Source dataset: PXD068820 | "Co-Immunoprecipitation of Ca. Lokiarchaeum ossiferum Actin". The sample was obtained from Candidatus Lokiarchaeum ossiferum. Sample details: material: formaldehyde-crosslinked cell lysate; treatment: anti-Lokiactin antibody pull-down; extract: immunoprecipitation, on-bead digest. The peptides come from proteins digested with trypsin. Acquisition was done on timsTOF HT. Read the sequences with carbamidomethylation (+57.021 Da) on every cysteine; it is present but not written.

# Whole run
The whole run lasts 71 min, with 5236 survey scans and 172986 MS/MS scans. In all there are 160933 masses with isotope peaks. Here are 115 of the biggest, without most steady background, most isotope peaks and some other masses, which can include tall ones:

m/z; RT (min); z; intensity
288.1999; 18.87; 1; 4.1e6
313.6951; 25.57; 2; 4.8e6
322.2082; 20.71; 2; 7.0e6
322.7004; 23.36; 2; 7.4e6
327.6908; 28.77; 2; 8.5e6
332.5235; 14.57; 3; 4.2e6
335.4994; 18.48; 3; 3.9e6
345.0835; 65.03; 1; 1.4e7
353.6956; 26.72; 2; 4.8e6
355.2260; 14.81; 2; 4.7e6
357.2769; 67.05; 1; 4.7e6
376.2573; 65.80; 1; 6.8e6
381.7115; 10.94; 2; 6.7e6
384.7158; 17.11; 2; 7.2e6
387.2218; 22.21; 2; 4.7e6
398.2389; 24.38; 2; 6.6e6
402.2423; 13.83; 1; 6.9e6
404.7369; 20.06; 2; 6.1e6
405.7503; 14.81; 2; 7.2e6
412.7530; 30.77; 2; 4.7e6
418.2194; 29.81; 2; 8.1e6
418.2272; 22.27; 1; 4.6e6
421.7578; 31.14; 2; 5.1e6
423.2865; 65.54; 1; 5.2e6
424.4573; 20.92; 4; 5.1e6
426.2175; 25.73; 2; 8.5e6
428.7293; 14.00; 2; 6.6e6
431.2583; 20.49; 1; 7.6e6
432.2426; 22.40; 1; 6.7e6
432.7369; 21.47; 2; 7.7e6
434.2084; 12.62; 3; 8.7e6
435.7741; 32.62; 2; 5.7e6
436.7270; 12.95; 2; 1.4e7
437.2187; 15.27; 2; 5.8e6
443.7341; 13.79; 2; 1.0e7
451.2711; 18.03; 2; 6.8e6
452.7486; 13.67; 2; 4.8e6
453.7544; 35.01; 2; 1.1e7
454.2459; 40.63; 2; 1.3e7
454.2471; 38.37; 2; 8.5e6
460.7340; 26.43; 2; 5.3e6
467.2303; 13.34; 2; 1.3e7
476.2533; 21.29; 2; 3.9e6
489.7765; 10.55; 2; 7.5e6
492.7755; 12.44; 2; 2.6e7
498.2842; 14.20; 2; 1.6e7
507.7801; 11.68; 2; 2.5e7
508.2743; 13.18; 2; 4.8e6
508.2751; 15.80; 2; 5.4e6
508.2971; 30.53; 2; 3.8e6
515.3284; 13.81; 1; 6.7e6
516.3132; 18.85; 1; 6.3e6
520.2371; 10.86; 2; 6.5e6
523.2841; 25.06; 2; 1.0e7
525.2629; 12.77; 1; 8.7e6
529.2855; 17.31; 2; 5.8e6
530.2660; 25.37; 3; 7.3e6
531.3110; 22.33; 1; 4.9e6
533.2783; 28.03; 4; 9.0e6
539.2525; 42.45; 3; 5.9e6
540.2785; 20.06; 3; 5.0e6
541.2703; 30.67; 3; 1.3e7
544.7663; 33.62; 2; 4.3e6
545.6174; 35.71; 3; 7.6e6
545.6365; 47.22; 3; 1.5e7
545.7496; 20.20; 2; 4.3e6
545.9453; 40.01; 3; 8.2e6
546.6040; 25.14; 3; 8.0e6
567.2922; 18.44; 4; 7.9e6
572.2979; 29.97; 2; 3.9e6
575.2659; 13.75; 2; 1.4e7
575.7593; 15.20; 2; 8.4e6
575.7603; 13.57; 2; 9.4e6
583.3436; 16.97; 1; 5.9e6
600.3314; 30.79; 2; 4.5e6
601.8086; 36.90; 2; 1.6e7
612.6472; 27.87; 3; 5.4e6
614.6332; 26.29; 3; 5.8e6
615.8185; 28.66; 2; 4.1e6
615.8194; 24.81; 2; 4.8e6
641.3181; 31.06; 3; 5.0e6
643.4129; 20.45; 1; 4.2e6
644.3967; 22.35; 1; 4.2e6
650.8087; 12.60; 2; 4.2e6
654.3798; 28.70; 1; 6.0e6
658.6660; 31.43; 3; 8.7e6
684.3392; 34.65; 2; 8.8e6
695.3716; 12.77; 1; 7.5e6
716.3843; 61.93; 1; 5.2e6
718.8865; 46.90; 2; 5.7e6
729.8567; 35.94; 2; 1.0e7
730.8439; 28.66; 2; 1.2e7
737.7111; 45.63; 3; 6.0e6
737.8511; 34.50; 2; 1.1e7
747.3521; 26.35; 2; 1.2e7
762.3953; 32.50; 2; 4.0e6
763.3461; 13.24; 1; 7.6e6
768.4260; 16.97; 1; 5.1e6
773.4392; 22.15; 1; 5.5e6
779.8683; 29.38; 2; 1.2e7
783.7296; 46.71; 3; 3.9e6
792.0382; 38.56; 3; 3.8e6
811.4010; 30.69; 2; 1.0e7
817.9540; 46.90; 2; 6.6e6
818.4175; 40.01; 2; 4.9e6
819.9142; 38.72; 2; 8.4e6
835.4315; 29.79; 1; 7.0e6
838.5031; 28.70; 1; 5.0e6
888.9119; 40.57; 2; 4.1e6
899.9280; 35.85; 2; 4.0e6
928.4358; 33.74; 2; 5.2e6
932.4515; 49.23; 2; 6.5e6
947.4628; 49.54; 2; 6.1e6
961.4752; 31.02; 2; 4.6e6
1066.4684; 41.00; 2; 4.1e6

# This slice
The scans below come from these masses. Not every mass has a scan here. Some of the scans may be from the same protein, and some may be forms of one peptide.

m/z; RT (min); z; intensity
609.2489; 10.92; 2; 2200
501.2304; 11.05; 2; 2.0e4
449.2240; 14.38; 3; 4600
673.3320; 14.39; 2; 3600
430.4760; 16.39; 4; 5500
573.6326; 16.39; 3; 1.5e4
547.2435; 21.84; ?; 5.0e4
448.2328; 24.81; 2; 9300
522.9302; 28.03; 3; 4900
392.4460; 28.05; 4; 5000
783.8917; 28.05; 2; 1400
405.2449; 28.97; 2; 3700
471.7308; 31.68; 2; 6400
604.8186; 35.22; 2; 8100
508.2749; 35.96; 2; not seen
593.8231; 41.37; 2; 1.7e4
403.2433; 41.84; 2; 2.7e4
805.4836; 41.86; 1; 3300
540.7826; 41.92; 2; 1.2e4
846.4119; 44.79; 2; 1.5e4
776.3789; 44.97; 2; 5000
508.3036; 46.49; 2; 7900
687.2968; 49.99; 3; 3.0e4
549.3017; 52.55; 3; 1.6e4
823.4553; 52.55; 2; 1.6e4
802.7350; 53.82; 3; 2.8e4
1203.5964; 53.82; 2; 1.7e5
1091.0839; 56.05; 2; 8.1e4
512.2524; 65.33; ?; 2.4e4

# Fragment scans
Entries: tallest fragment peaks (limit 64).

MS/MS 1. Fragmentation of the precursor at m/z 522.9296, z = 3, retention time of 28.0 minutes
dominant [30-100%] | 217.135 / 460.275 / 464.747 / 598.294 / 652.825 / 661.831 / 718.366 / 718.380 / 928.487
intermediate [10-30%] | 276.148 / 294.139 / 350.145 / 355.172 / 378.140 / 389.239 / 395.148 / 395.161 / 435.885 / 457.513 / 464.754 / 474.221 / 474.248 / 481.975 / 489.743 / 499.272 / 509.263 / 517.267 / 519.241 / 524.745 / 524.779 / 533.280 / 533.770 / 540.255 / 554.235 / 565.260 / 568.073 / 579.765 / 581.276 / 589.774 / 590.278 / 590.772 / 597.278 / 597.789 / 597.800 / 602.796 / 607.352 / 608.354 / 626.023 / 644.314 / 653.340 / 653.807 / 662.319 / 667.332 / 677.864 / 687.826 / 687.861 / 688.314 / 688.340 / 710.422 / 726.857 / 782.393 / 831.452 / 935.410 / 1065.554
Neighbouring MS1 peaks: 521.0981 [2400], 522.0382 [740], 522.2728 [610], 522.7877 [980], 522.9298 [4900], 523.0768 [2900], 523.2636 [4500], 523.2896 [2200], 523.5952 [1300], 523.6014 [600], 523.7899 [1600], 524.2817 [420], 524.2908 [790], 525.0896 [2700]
Ranking:
#1 MIQEHPSHFALEK	99%
Protein: Uncharacterized protein (NEF87_004809, A0ABY6I1E4)
Matched peaks:
  217.135 a2
  389.239 y3
  460.275 y4
  464.747 y8 2+
  533.280 y9 2+
  540.255 internal PSHFA
  589.774 b10 2+
  597.800 y10 2+
  607.352 y5
  652.825 y11-H2O 2+
  653.340 internal PSHFAL
  661.831 y11 2+
  718.366 y12 2+
  831.452 y7
  928.487 y8
  1065.554 y9

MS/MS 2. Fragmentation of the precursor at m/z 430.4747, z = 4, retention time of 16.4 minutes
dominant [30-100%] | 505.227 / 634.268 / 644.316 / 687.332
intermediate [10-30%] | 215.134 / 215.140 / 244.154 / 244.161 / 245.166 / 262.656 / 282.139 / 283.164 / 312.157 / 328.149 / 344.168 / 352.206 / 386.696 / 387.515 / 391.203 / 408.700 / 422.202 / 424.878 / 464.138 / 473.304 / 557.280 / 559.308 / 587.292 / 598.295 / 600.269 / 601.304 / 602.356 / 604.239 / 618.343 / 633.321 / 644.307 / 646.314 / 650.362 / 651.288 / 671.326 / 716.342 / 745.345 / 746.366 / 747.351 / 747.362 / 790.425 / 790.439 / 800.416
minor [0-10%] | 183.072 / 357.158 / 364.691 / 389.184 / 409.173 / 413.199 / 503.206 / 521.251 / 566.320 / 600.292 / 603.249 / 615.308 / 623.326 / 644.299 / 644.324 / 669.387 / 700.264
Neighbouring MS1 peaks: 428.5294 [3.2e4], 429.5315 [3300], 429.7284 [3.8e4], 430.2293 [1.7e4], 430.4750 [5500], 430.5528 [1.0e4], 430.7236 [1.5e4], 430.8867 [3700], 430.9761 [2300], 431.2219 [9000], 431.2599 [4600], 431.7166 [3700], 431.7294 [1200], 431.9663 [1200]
Ranking:
#1 SGSKPTEIESTETKPK	90%
Protein: VWA domain-containing protein (NEF87_000413, A0ABY6HKT9)
Matched peaks:
  244.161 y2
  344.168 b7 2+
  352.206 y6 2+
  473.304 y4
  602.356 y5
  623.326 y11-NH3 2+
  687.332 b7
  790.425 y7
  800.416 b8

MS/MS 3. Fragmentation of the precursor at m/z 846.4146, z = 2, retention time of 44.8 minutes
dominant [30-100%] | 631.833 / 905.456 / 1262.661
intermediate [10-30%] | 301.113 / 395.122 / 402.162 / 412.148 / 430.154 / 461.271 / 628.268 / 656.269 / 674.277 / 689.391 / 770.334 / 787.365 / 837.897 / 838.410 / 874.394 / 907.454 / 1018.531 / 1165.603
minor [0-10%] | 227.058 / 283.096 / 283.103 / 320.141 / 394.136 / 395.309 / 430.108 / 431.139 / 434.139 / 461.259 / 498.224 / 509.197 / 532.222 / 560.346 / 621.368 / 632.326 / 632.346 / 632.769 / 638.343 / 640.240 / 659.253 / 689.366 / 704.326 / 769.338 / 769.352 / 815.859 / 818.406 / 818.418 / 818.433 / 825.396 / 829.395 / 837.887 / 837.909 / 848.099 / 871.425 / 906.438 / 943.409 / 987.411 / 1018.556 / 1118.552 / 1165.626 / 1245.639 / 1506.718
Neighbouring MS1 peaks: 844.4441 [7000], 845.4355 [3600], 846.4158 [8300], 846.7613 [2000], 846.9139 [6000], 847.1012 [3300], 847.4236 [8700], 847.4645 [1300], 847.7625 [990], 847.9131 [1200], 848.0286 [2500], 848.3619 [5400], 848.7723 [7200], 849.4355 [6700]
Ranking:
#1 EGNEPFLSEEVSNIK	99%
Protein: VWA domain-containing protein (NEF87_000413, A0ABY6HKT9)
Matched peaks:
  283.103 b3-H2O
  301.113 b3
  402.162 a4
  412.148 b4-H2O
  430.154 b4
  461.271 y4
  509.197 b5-H2O
  560.346 y5
  631.833 y11 2+
  656.269 b6-H2O
  674.277 b6
  689.391 y6
  769.352 b7-H2O
  770.334 b7-NH3
  787.365 b7
  818.418 y7
  837.897 prec-NH3 2+
  874.394 b8
  905.456 y8
  1018.531 y9
  1165.603 y10
  1245.639 y11-NH3
  1262.661 y11

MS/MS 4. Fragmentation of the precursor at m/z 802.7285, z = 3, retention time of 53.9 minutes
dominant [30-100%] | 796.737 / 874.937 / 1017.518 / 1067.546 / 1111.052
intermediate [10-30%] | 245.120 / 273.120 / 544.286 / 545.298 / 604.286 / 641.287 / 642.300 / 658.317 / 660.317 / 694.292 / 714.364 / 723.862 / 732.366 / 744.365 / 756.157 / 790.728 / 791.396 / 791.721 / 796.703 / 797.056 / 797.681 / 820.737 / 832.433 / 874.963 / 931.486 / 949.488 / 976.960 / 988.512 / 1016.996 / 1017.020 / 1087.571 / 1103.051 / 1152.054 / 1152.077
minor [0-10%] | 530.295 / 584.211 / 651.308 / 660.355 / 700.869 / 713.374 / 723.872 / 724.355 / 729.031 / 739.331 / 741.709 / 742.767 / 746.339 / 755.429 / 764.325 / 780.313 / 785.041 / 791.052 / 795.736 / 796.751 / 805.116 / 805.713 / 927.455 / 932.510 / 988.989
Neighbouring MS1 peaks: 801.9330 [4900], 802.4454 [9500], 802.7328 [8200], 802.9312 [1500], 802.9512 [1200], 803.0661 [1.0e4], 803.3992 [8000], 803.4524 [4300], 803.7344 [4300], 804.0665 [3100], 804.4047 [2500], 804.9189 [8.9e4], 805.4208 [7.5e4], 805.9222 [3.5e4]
Ranking:
#1 NASTGNISSKPFDPFDELEPIK	90%
Protein: Uncharacterized protein (NEF87_004809, A0ABY6I1E4)
Matched peaks:
  273.120 b3
  544.286 y9 2+
  641.287 b7-NH3
  651.308 b13-H2O 2+
  658.317 b7
  660.317 b13 2+
  723.862 y12 2+
  796.737 prec-H2O 3+
  797.056 prec-NH3 3+
  874.937 y15 2+
  931.486 y16 2+
  988.512 y17 2+
  1017.020 y18 2+
  1017.518 y18 2+ 13C
  1067.546 y19 2+
  1087.571 y9
  1111.052 y20 2+

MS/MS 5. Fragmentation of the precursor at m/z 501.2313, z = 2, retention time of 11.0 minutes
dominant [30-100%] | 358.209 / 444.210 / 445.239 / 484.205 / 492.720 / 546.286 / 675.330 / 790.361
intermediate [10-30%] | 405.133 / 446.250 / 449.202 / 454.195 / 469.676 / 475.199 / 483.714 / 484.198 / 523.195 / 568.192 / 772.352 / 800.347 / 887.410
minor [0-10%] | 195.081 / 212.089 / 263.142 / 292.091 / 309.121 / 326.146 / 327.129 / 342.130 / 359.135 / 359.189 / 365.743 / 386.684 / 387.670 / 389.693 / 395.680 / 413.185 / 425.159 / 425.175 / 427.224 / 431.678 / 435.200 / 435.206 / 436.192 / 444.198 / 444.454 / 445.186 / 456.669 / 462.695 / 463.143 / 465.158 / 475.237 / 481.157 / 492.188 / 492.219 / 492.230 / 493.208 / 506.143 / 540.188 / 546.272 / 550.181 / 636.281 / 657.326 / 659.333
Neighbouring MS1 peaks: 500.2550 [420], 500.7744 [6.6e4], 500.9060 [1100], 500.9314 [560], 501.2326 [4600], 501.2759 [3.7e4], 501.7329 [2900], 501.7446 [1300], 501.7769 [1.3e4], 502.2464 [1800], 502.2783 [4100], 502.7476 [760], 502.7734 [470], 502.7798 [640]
Ranking:
#1 NPDETSPGGK	99%
Protein: Uncharacterized protein (NEF87_002070, A0ABY6HQW4)
Matched peaks:
  309.121 b3-H2O
  327.129 b3
  342.130 internal PDE
  358.209 y4
  395.680 y8 2+
  427.224 y5-H2O
  435.206 y9-H2O 2+
  444.210 y9 2+
  445.239 y5
  492.230 prec-H2O 2+
  492.720 prec-NH3 2+
  540.188 b5-NH3
  546.286 y6
  657.326 y7-H2O
  675.330 y7
  772.352 y8-H2O
  790.361 y8
  887.410 y9

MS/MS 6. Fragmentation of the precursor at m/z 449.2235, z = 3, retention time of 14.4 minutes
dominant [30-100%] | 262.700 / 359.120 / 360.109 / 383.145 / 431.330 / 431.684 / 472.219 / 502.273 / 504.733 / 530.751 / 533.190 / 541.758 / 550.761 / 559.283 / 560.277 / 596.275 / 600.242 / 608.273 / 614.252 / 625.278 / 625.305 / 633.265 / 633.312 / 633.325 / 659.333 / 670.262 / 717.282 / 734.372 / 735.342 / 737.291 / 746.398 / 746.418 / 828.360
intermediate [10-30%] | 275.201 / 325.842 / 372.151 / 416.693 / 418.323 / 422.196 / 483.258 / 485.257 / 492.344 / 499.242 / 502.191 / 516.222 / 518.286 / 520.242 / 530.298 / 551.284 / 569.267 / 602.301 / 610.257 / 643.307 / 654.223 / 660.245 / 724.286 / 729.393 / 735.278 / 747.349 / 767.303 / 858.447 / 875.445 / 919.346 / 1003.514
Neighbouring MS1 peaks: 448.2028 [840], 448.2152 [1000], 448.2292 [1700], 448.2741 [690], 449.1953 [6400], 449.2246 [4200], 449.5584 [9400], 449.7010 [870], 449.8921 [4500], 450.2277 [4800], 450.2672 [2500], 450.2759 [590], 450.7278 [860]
Ranking:
#1 VEGGQEIDQDKK	99%
Protein: VWA domain-containing protein (NEF87_000413, A0ABY6HKT9)
Matched peaks:
  518.286 y4
  550.761 y10-NH3 2+
  559.283 y10 2+
  633.325 y5
  746.398 y6
  828.360 b8
  875.445 y7
  1003.514 y8

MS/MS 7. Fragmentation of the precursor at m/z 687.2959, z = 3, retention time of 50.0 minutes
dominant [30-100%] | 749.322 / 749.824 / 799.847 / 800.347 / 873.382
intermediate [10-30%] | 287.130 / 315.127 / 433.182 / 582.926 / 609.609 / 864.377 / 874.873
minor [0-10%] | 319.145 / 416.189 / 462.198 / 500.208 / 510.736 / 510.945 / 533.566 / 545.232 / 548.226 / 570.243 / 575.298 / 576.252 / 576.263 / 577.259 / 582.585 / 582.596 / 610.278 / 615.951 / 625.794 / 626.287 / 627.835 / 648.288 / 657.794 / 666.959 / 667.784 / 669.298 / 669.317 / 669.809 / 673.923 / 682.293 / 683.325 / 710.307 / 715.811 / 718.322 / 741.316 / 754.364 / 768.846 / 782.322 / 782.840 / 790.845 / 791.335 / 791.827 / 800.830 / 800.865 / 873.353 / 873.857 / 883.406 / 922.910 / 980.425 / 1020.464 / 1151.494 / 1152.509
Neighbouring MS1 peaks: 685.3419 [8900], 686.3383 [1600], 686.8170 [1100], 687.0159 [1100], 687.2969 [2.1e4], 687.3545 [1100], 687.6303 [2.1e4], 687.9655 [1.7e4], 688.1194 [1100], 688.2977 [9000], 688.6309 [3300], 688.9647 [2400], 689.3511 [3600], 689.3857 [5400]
Ranking: unassigned

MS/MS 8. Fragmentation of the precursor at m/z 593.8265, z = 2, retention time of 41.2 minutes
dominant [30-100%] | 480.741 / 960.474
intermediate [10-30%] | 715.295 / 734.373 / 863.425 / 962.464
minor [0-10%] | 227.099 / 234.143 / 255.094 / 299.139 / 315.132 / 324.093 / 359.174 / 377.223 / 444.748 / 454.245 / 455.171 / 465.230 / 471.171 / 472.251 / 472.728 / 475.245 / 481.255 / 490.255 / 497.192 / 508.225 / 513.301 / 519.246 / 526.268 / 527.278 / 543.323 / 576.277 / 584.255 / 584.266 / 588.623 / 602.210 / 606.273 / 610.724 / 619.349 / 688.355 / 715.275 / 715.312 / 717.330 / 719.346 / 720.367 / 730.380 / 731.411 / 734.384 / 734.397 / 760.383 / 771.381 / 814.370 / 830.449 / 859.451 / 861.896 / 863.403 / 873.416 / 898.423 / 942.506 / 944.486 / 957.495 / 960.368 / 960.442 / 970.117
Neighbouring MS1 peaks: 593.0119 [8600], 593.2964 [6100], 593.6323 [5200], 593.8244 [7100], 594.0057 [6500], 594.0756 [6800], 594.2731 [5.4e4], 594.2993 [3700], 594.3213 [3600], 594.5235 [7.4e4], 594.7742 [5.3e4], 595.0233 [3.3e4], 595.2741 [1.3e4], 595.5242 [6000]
Ranking:
#1 LIPEDEIMVK	80%
Protein: Uncharacterized protein (NEF87_002070, A0ABY6HQW4), if the peptide is right
Matched peaks:
  377.223 y3
  471.171 internal PEDE
  480.741 y8 2+
  584.255 internal PEDEI
  619.349 y5
  715.295 internal PEDEIM
  734.373 y6
  863.425 y7
  960.474 y8

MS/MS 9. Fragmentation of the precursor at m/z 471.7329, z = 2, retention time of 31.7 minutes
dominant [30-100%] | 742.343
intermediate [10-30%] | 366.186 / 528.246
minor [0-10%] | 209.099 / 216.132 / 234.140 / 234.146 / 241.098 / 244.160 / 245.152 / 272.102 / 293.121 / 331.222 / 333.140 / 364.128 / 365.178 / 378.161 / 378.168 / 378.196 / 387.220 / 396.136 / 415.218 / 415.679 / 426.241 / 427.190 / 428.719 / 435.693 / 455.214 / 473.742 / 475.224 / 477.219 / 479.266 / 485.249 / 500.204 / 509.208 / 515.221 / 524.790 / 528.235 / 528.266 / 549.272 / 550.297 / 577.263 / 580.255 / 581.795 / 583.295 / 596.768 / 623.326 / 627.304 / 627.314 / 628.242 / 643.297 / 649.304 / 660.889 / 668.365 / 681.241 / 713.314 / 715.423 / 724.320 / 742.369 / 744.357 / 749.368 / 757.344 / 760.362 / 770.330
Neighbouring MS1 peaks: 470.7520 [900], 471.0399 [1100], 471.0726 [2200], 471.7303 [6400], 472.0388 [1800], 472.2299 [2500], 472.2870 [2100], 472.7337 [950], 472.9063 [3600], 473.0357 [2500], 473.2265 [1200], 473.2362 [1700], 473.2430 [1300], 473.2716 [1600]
Ranking:
#1 SLDVYMSK	99%
Protein: Uncharacterized protein (NEF87_004809, A0ABY6I1E4)
Matched peaks:
  216.132 y2-H2O
  234.146 y2
  365.178 y3
  387.220 a4
  415.218 b4
  509.208 internal DVYM
  528.246 y4
  627.314 y5
  724.320 y6-H2O
  742.343 y6

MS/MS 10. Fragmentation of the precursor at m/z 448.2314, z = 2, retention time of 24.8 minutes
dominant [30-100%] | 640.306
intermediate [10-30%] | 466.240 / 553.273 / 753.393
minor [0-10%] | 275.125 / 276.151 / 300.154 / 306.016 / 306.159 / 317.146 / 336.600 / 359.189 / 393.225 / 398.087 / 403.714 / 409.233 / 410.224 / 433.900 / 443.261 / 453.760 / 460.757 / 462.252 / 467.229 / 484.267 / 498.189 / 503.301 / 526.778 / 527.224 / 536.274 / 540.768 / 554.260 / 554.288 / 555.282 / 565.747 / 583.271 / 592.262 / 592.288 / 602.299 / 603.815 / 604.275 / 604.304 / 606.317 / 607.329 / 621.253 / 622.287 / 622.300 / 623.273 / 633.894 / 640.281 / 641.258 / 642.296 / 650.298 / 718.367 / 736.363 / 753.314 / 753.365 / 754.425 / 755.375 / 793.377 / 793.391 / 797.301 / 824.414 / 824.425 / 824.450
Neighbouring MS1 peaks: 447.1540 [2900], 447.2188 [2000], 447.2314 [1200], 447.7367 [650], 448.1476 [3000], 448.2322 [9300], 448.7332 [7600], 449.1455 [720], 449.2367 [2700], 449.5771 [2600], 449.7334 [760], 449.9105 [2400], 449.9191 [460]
Ranking:
#1 AAISSGSFR	99%
Protein: VWA domain-containing protein (NEF87_000413, A0ABY6HKT9)
Matched peaks:
  403.714 y8-H2O 2+
  466.240 y4
  553.273 y5
  622.300 y6-H2O
  623.273 y6-NH3
  640.306 y6
  736.363 y7-NH3
  753.393 y7
  824.425 y8

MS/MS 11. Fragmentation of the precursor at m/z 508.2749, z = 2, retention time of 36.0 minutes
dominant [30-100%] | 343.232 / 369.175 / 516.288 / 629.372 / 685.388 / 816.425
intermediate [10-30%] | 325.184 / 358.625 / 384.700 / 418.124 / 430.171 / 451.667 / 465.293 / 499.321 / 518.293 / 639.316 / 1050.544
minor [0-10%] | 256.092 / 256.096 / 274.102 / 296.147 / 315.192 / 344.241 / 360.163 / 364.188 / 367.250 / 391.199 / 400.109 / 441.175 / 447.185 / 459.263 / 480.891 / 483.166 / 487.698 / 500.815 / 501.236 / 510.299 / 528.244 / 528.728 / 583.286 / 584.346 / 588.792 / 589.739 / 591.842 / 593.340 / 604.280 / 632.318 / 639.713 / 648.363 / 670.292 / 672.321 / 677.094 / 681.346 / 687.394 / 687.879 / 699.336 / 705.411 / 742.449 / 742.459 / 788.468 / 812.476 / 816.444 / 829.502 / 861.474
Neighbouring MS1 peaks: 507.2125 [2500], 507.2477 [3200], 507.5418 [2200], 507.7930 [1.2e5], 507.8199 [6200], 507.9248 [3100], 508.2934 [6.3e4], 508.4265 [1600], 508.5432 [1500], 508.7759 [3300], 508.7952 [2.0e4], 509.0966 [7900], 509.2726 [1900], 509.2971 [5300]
Ranking:
#1 DASLIGGNLR	75%
Protein: Polymer-forming cytoskeletal protein (NEF87_004211, A0ABY6HZB1), if the peptide is right
Matched peaks:
  256.092 b3-H2O
  274.102 b3
  315.192 y6 2+
  369.175 b4-H2O
  459.263 y4
  516.288 y5
  629.372 y6
  742.459 y7
  812.476 y8-NH3
  829.502 y8

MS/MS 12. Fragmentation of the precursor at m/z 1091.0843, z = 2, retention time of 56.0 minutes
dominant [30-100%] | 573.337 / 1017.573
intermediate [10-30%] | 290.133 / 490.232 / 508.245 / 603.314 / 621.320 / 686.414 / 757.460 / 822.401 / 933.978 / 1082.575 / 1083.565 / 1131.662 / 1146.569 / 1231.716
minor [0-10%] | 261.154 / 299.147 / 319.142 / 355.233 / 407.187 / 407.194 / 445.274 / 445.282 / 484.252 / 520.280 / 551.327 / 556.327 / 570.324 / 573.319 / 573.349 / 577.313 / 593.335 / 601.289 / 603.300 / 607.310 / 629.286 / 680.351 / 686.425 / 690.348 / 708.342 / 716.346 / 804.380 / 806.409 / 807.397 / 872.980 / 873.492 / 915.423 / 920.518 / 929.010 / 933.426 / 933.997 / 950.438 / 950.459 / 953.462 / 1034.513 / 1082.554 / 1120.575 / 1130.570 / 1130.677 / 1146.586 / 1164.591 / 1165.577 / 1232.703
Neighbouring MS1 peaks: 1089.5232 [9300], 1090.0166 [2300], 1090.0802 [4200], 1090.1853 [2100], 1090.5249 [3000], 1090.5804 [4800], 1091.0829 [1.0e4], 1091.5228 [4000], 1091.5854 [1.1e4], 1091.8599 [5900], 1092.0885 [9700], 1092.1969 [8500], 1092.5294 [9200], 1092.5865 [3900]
Ranking: not identified

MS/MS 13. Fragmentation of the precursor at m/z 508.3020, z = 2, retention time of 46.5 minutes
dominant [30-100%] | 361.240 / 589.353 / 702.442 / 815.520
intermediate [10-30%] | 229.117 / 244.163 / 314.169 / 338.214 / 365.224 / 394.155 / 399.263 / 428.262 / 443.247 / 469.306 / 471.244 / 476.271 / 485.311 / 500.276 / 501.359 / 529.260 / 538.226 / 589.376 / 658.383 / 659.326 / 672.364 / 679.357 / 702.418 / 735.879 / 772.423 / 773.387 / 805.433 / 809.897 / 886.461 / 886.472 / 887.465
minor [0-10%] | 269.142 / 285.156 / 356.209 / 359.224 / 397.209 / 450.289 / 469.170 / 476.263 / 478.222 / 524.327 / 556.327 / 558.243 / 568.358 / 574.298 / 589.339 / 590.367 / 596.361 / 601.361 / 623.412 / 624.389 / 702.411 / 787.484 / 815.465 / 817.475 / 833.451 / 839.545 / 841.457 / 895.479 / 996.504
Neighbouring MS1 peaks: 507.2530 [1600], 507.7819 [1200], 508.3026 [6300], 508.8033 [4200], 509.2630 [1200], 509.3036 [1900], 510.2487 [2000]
Ranking:
#1 AELLIDTLK	98%
Protein: Uncharacterized protein (NEF87_004809, A0ABY6I1E4)
Matched peaks:
  314.169 b3
  361.240 y3
  399.263 y7-H2O 2+
  443.247 internal LIDT
  476.271 y4
  589.353 y5
  702.442 y6
  815.520 y7

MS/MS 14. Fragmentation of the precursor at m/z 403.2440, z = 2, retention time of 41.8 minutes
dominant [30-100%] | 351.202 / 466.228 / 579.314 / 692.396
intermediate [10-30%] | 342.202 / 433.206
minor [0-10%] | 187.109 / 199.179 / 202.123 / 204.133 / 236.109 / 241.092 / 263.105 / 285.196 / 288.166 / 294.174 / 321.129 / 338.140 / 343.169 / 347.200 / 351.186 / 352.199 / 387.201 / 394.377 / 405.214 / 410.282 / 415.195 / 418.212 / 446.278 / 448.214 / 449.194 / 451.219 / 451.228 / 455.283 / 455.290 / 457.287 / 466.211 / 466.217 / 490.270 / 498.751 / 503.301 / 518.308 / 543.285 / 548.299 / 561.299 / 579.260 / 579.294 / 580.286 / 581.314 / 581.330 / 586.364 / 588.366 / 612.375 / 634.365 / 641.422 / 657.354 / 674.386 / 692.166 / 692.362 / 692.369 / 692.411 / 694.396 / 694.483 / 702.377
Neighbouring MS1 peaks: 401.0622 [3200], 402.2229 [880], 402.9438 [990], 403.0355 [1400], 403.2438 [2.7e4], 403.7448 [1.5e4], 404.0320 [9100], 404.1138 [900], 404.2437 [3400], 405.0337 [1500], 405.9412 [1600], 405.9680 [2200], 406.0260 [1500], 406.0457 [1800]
Ranking:
#1 IIIDFGK	99%
Protein: Ferredoxin (NEF87_000176, A0ABY6HMV2)
Matched peaks:
  187.109 y2-NH3
  199.179 a2
  204.133 y2
  342.202 internal IID
  351.202 y3
  433.206 internal IDFG
  448.214 y4-H2O
  455.283 b4
  466.228 y4
  561.299 y5-H2O
  579.314 y5
  674.386 y6-H2O
  692.396 y6

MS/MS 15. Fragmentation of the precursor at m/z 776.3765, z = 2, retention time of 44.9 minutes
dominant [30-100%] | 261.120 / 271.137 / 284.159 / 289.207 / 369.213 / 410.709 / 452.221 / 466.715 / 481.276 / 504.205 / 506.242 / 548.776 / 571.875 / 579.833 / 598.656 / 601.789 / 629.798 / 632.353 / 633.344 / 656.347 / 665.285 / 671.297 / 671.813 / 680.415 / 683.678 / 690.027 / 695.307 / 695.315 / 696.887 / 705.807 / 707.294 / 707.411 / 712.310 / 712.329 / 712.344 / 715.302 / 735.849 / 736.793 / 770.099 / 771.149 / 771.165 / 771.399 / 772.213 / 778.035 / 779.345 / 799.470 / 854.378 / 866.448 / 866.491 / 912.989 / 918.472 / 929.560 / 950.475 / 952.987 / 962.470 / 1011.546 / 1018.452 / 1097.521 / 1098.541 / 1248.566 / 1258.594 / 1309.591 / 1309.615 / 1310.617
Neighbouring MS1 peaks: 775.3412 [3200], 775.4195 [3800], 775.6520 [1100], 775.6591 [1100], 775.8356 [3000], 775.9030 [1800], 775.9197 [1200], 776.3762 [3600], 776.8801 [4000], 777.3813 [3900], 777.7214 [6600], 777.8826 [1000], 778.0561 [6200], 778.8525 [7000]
Ranking:
#1 KNPDTSFSAFYFK	90%
Protein: VWA domain-containing protein (NEF87_000413, A0ABY6HKT9)
Matched peaks:
  629.798 b11 2+
  712.329 y12 2+
  1097.521 y9
  1258.594 b11
  1309.615 y11
  1310.617 y11 13C

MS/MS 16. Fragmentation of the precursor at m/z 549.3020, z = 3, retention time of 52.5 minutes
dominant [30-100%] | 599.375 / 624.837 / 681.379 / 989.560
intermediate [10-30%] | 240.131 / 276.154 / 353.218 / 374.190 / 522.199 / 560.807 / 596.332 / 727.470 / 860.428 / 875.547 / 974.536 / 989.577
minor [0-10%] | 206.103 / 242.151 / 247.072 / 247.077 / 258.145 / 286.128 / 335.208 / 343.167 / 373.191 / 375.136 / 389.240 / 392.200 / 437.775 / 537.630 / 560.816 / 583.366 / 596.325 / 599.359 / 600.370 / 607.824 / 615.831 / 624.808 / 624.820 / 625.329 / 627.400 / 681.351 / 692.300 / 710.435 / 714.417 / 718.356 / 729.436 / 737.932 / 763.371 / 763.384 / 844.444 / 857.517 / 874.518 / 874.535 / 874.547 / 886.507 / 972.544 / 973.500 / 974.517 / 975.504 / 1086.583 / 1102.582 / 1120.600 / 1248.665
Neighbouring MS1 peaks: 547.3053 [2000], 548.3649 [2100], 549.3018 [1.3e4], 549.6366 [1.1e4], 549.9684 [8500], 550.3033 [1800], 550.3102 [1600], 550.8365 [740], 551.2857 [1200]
Ranking:
#1 GNIIGAMDFKPLIEK	99%
Protein: Uncharacterized protein (NEF87_002070, A0ABY6HQW4)
Matched peaks:
  242.151 internal IGA
  247.077 internal MD
  258.145 y2-H2O
  276.154 y2
  373.191 internal IGAM
  375.136 internal GAMD
  389.240 y3
  437.775 y7 2+
  560.807 y9 2+
  596.325 y10 2+
  599.375 y5
  615.831 y11-H2O 2+
  624.837 y11 2+
  681.379 y12 2+
  710.435 y6-NH3
  727.470 y6
  857.517 y7-NH3
  874.535 y7
  972.544 y8-NH3
  989.560 y8
  1120.600 y9
  1248.665 y11

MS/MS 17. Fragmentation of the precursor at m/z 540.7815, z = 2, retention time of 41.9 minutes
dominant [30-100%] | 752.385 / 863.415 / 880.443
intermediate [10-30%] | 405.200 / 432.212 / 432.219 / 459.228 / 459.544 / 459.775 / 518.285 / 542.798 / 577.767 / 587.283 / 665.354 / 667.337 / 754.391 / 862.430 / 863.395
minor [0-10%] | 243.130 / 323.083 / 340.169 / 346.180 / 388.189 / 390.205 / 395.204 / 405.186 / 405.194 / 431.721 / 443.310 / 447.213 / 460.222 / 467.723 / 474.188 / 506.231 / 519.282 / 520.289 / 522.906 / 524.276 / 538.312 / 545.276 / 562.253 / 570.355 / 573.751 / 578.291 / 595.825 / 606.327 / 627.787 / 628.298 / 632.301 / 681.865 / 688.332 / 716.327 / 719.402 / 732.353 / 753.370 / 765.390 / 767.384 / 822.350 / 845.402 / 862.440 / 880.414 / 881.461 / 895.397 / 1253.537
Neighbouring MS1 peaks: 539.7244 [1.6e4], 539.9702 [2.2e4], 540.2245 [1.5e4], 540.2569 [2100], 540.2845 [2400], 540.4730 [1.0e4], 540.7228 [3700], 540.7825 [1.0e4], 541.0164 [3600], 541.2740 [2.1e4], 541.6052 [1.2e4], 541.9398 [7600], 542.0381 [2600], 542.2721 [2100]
Ranking:
#1 SIQSFLEEK	99%
Protein: VWA domain-containing protein (NEF87_000413, A0ABY6HKT9)
Matched peaks:
  390.205 internal FLE
  405.200 y3
  431.721 y7-H2O 2+
  432.212 y7-NH3 2+
  518.285 y4
  545.276 b5-H2O
  665.354 y5
  752.385 y6
  862.430 y7-H2O
  863.415 y7-NH3
  880.443 y7

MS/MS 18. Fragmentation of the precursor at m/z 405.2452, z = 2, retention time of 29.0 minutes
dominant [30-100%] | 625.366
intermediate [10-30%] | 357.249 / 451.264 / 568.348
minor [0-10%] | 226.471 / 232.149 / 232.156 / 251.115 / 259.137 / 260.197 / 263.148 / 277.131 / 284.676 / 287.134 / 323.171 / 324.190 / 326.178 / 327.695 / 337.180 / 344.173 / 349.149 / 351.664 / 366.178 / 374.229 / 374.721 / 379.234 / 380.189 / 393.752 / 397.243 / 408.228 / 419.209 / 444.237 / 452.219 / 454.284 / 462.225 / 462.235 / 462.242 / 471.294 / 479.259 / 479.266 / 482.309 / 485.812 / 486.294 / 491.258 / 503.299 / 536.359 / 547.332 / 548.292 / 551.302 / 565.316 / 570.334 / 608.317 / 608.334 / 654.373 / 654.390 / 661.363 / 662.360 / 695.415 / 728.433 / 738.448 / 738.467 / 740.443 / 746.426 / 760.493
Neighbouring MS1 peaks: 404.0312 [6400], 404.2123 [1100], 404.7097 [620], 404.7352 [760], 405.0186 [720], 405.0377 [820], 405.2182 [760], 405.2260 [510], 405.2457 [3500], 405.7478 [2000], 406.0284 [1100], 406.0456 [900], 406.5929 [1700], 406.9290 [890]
Ranking:
#1 ALGPNPLK	99%
Protein: F420-non-reducing hydrogenase vhc iron-sulfur subunit D (NEF87_002029, A0ABY6HQH3)
Matched peaks:
  260.197 y2
  284.676 y5 2+
  357.249 y3
  366.178 internal GPNP
  471.294 y4
  568.348 y5
  608.334 y6-NH3
  625.366 y6
  738.448 y7

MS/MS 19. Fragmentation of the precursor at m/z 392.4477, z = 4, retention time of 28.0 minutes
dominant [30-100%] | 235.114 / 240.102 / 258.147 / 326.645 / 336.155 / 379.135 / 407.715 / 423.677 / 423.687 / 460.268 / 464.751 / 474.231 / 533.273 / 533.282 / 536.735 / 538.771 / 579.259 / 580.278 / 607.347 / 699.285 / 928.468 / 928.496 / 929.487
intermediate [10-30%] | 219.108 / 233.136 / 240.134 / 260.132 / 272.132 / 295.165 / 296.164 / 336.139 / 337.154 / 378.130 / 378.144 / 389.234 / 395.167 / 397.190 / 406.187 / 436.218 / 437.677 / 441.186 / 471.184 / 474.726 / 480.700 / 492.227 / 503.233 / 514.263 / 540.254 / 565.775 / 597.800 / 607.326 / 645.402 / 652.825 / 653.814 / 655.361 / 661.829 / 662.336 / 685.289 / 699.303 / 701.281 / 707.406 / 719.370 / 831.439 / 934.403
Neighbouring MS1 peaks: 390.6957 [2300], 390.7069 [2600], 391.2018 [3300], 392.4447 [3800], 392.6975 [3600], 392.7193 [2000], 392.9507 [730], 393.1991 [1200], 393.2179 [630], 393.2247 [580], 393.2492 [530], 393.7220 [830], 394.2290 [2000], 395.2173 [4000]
Same neutral mass as scan 1, in a different charge state and at about the same time. Shared peaks include that scan's y4, y5, y7, y8, y8 2+, y9 2+, y10 2+ and y11 2+.
Ranking:
#1 MIQEHPSHFALEK	99%
Protein: Uncharacterized protein (NEF87_004809, A0ABY6I1E4)
Matched peaks:
  258.147 y2-H2O
  295.165 y5-H2O 2+
  389.234 y3
  395.167 internal QEH
  407.715 y7-NH3 2+
  460.268 y4
  464.751 y8 2+
  474.231 b12 3+
  533.282 y9 2+
  540.254 internal PSHFA
  597.800 y10 2+
  607.347 y5
  652.825 y11-H2O 2+
  661.829 y11 2+
  662.336 y11 2+ 13C
  831.439 y7
  928.496 y8

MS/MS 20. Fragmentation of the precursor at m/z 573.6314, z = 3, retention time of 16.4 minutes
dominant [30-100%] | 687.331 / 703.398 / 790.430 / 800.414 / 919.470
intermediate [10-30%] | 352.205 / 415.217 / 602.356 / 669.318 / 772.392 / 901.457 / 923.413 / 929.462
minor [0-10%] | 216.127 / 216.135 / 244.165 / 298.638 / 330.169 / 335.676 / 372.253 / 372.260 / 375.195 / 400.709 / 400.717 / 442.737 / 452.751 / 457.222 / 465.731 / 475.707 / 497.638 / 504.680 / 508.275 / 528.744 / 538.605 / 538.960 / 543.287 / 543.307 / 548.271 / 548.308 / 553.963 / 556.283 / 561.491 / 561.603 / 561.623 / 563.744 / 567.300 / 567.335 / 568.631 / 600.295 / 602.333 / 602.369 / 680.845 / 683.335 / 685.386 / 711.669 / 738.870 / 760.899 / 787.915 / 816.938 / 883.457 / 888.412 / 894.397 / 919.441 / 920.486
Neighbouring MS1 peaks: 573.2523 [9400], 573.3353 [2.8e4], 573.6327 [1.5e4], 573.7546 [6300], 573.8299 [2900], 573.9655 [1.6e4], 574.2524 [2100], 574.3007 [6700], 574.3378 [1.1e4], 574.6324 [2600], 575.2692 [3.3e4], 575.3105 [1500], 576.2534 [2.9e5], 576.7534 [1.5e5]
The same neutral mass as scan 2, in a different charge state and at about the same time. The peaks in common include scan 2's b7, b8, y2, y5, y6 2+ and y7.
Ranking:
#1 SGSKPTEIESTETKPK	99%
Protein: VWA domain-containing protein (NEF87_000413, A0ABY6HKT9)
Matched peaks:
  216.135 internal SK
  244.165 y2
  352.205 y6 2+
  372.260 y3
  400.709 b8 2+
  602.356 y5
  669.318 b7-H2O
  685.386 y6-H2O
  687.331 b7
  703.398 y6
  787.915 y14 2+
  790.430 y7
  800.414 b8
  901.457 y8-H2O
  919.470 y8
  929.462 b9

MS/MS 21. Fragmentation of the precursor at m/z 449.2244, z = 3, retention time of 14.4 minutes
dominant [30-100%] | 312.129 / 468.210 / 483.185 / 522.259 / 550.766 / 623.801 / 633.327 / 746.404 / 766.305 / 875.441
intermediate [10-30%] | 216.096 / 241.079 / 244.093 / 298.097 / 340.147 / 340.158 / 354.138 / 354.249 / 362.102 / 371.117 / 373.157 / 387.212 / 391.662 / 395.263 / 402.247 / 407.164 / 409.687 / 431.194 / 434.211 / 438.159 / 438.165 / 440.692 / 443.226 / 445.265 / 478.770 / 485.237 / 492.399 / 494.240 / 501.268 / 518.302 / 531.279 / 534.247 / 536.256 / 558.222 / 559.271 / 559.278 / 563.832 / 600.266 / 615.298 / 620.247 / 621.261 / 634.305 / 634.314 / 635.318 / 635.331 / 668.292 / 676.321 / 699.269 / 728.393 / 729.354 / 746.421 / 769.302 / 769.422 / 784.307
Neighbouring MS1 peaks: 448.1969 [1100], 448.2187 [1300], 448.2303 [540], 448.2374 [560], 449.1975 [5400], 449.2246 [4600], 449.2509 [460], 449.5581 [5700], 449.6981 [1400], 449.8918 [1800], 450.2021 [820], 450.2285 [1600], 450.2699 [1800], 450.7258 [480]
The same precursor as scan 6 and at about the same time. The peaks in common include scan 6's y5, y6, y7 and y10 2+.
Ranking:
#1 VEGGQEIDQDKK	99%
Protein: VWA domain-containing protein (NEF87_000413, A0ABY6HKT9)
Matched peaks:
  244.093 internal EGG
  443.226 prec-H2O 3+
  501.268 y4-NH3
  518.302 y4
  522.259 y9-NH3 2+
  550.766 y10-NH3 2+
  559.278 y10 2+
  600.266 b6
  615.298 y5-H2O
  623.801 y11 2+
  633.327 y5
  728.393 y6-H2O
  746.404 y6
  875.441 y7

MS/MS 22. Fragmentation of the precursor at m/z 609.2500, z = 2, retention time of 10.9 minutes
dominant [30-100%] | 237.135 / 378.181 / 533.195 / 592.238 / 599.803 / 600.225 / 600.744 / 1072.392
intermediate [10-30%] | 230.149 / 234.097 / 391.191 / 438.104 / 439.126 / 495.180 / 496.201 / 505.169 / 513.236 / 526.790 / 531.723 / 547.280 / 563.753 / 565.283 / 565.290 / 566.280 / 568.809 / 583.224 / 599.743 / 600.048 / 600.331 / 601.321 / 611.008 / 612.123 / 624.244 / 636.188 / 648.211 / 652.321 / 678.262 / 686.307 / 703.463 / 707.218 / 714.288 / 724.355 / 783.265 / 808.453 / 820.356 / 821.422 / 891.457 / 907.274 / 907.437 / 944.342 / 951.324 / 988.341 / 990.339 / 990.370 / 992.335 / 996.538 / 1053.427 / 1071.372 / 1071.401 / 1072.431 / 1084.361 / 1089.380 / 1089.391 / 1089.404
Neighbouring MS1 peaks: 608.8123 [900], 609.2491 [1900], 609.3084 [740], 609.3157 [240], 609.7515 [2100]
Ranking:
#1 KTCDYCNEK	85%
Protein: VWA domain-containing protein (NEF87_000413, A0ABY6HKT9)
Matched peaks:
  230.149 b2
  533.195 y4-NH3
  600.744 prec-NH3 2+
  988.341 y7
  1071.401 b8
  1072.392 y8-NH3
  1089.391 y8

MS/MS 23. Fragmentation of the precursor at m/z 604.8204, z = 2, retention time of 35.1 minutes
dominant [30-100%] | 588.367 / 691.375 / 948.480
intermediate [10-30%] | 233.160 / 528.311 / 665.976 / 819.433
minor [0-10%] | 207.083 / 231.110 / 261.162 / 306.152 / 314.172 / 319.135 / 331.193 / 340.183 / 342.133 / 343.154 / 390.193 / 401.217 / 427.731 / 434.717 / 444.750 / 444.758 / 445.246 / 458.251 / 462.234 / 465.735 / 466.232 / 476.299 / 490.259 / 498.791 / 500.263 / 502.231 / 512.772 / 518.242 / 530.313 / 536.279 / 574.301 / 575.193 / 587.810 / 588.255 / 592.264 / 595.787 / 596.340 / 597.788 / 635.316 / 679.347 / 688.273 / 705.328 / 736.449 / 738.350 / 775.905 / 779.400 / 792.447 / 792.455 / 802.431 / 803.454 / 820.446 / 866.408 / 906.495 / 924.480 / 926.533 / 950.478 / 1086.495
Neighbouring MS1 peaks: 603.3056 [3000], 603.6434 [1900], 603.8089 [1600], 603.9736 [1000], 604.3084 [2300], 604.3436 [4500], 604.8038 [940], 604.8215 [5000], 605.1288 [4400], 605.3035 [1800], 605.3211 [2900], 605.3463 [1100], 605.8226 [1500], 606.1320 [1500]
Ranking:
#1 FIEQYGINPK	99%
Protein: F420-non-reducing hydrogenase vhc iron-sulfur subunit D (NEF87_002029, A0ABY6HQH3)
Matched peaks:
  233.160 a2
  261.162 b2
  462.234 internal QYGI
  465.735 y8-H2O 2+
  466.232 y8-NH3 2+
  528.311 y5
  691.375 y6
  738.350 b6
  819.433 y7
  948.480 y8

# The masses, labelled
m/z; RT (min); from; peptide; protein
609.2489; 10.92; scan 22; KTCDYCNEK; VWA domain-containing protein (A0ABY6HKT9)
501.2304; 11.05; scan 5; NPDETSPGGK; Uncharacterized protein (A0ABY6HQW4)
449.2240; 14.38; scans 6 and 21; VEGGQEIDQDKK; VWA domain-containing protein (A0ABY6HKT9)
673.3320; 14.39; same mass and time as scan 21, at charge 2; VEGGQEIDQDKK; VWA domain-containing protein (A0ABY6HKT9)
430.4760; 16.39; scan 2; SGSKPTEIESTETKPK; VWA domain-containing protein (A0ABY6HKT9)
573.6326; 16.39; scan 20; SGSKPTEIESTETKPK; VWA domain-containing protein (A0ABY6HKT9)
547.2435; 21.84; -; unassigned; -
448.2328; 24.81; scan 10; AAISSGSFR; VWA domain-containing protein (A0ABY6HKT9)
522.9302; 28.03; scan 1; MIQEHPSHFALEK; Uncharacterized protein (A0ABY6I1E4)
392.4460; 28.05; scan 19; MIQEHPSHFALEK; Uncharacterized protein (A0ABY6I1E4)
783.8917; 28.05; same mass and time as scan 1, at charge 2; MIQEHPSHFALEK; Uncharacterized protein (A0ABY6I1E4)
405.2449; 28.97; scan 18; ALGPNPLK; F420-non-reducing hydrogenase vhc iron-sulfur subunit D (A0ABY6HQH3)
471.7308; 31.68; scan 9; SLDVYMSK; Uncharacterized protein (A0ABY6I1E4)
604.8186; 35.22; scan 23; FIEQYGINPK; F420-non-reducing hydrogenase vhc iron-sulfur subunit D (A0ABY6HQH3)
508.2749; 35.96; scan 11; DASLIGGNLR (uncertain); Polymer-forming cytoskeletal protein (A0ABY6HZB1), if the peptide is right
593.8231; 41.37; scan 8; LIPEDEIMVK (uncertain); Uncharacterized protein (A0ABY6HQW4), if the peptide is right
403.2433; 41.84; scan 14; IIIDFGK; Ferredoxin (A0ABY6HMV2)
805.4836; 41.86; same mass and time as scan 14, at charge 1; IIIDFGK; Ferredoxin (A0ABY6HMV2)
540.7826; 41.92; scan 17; SIQSFLEEK; VWA domain-containing protein (A0ABY6HKT9)
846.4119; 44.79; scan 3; EGNEPFLSEEVSNIK; VWA domain-containing protein (A0ABY6HKT9)
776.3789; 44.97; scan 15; KNPDTSFSAFYFK; VWA domain-containing protein (A0ABY6HKT9)
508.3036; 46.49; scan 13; AELLIDTLK; Uncharacterized protein (A0ABY6I1E4)
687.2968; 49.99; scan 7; unassigned; -
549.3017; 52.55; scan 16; GNIIGAMDFKPLIEK; Uncharacterized protein (A0ABY6HQW4)
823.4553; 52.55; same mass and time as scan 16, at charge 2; GNIIGAMDFKPLIEK; Uncharacterized protein (A0ABY6HQW4)
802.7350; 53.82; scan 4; NASTGNISSKPFDPFDELEPIK; Uncharacterized protein (A0ABY6I1E4)
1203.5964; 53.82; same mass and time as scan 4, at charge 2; NASTGNISSKPFDPFDELEPIK; Uncharacterized protein (A0ABY6I1E4)
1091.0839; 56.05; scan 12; unassigned; -
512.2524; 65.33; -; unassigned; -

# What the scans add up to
- Scans 1, 4, 9, 13 and 19: 4 peptides of Uncharacterized protein (NEF87_004809, A0ABY6I1E4). These scans cover residues 170-177, 236-248, 361-369 and 382-403 of its 457 residues.
- Scans 2, 3, 6, 10, 15, 17, 20, 21 and 22: 7 peptides of VWA domain-containing protein (NEF87_000413, A0ABY6HKT9). These scans cover residues 28-36, 39-66, 101-109, 197-208, 234-242 and 376-391 of its 452 residues.
- Scans 5 and 16: 2 peptides of Uncharacterized protein (NEF87_002070, A0ABY6HQW4). These scans cover residues 79-93 and 166-175 of its 266 residues. Scan 8 may belong here too.
- Scans 18 and 23: 2 peptides of F420-non-reducing hydrogenase vhc iron-sulfur subunit D (NEF87_002029, A0ABY6HQH3). These scans cover residues 93-102 and 130-137 of its 150 residues.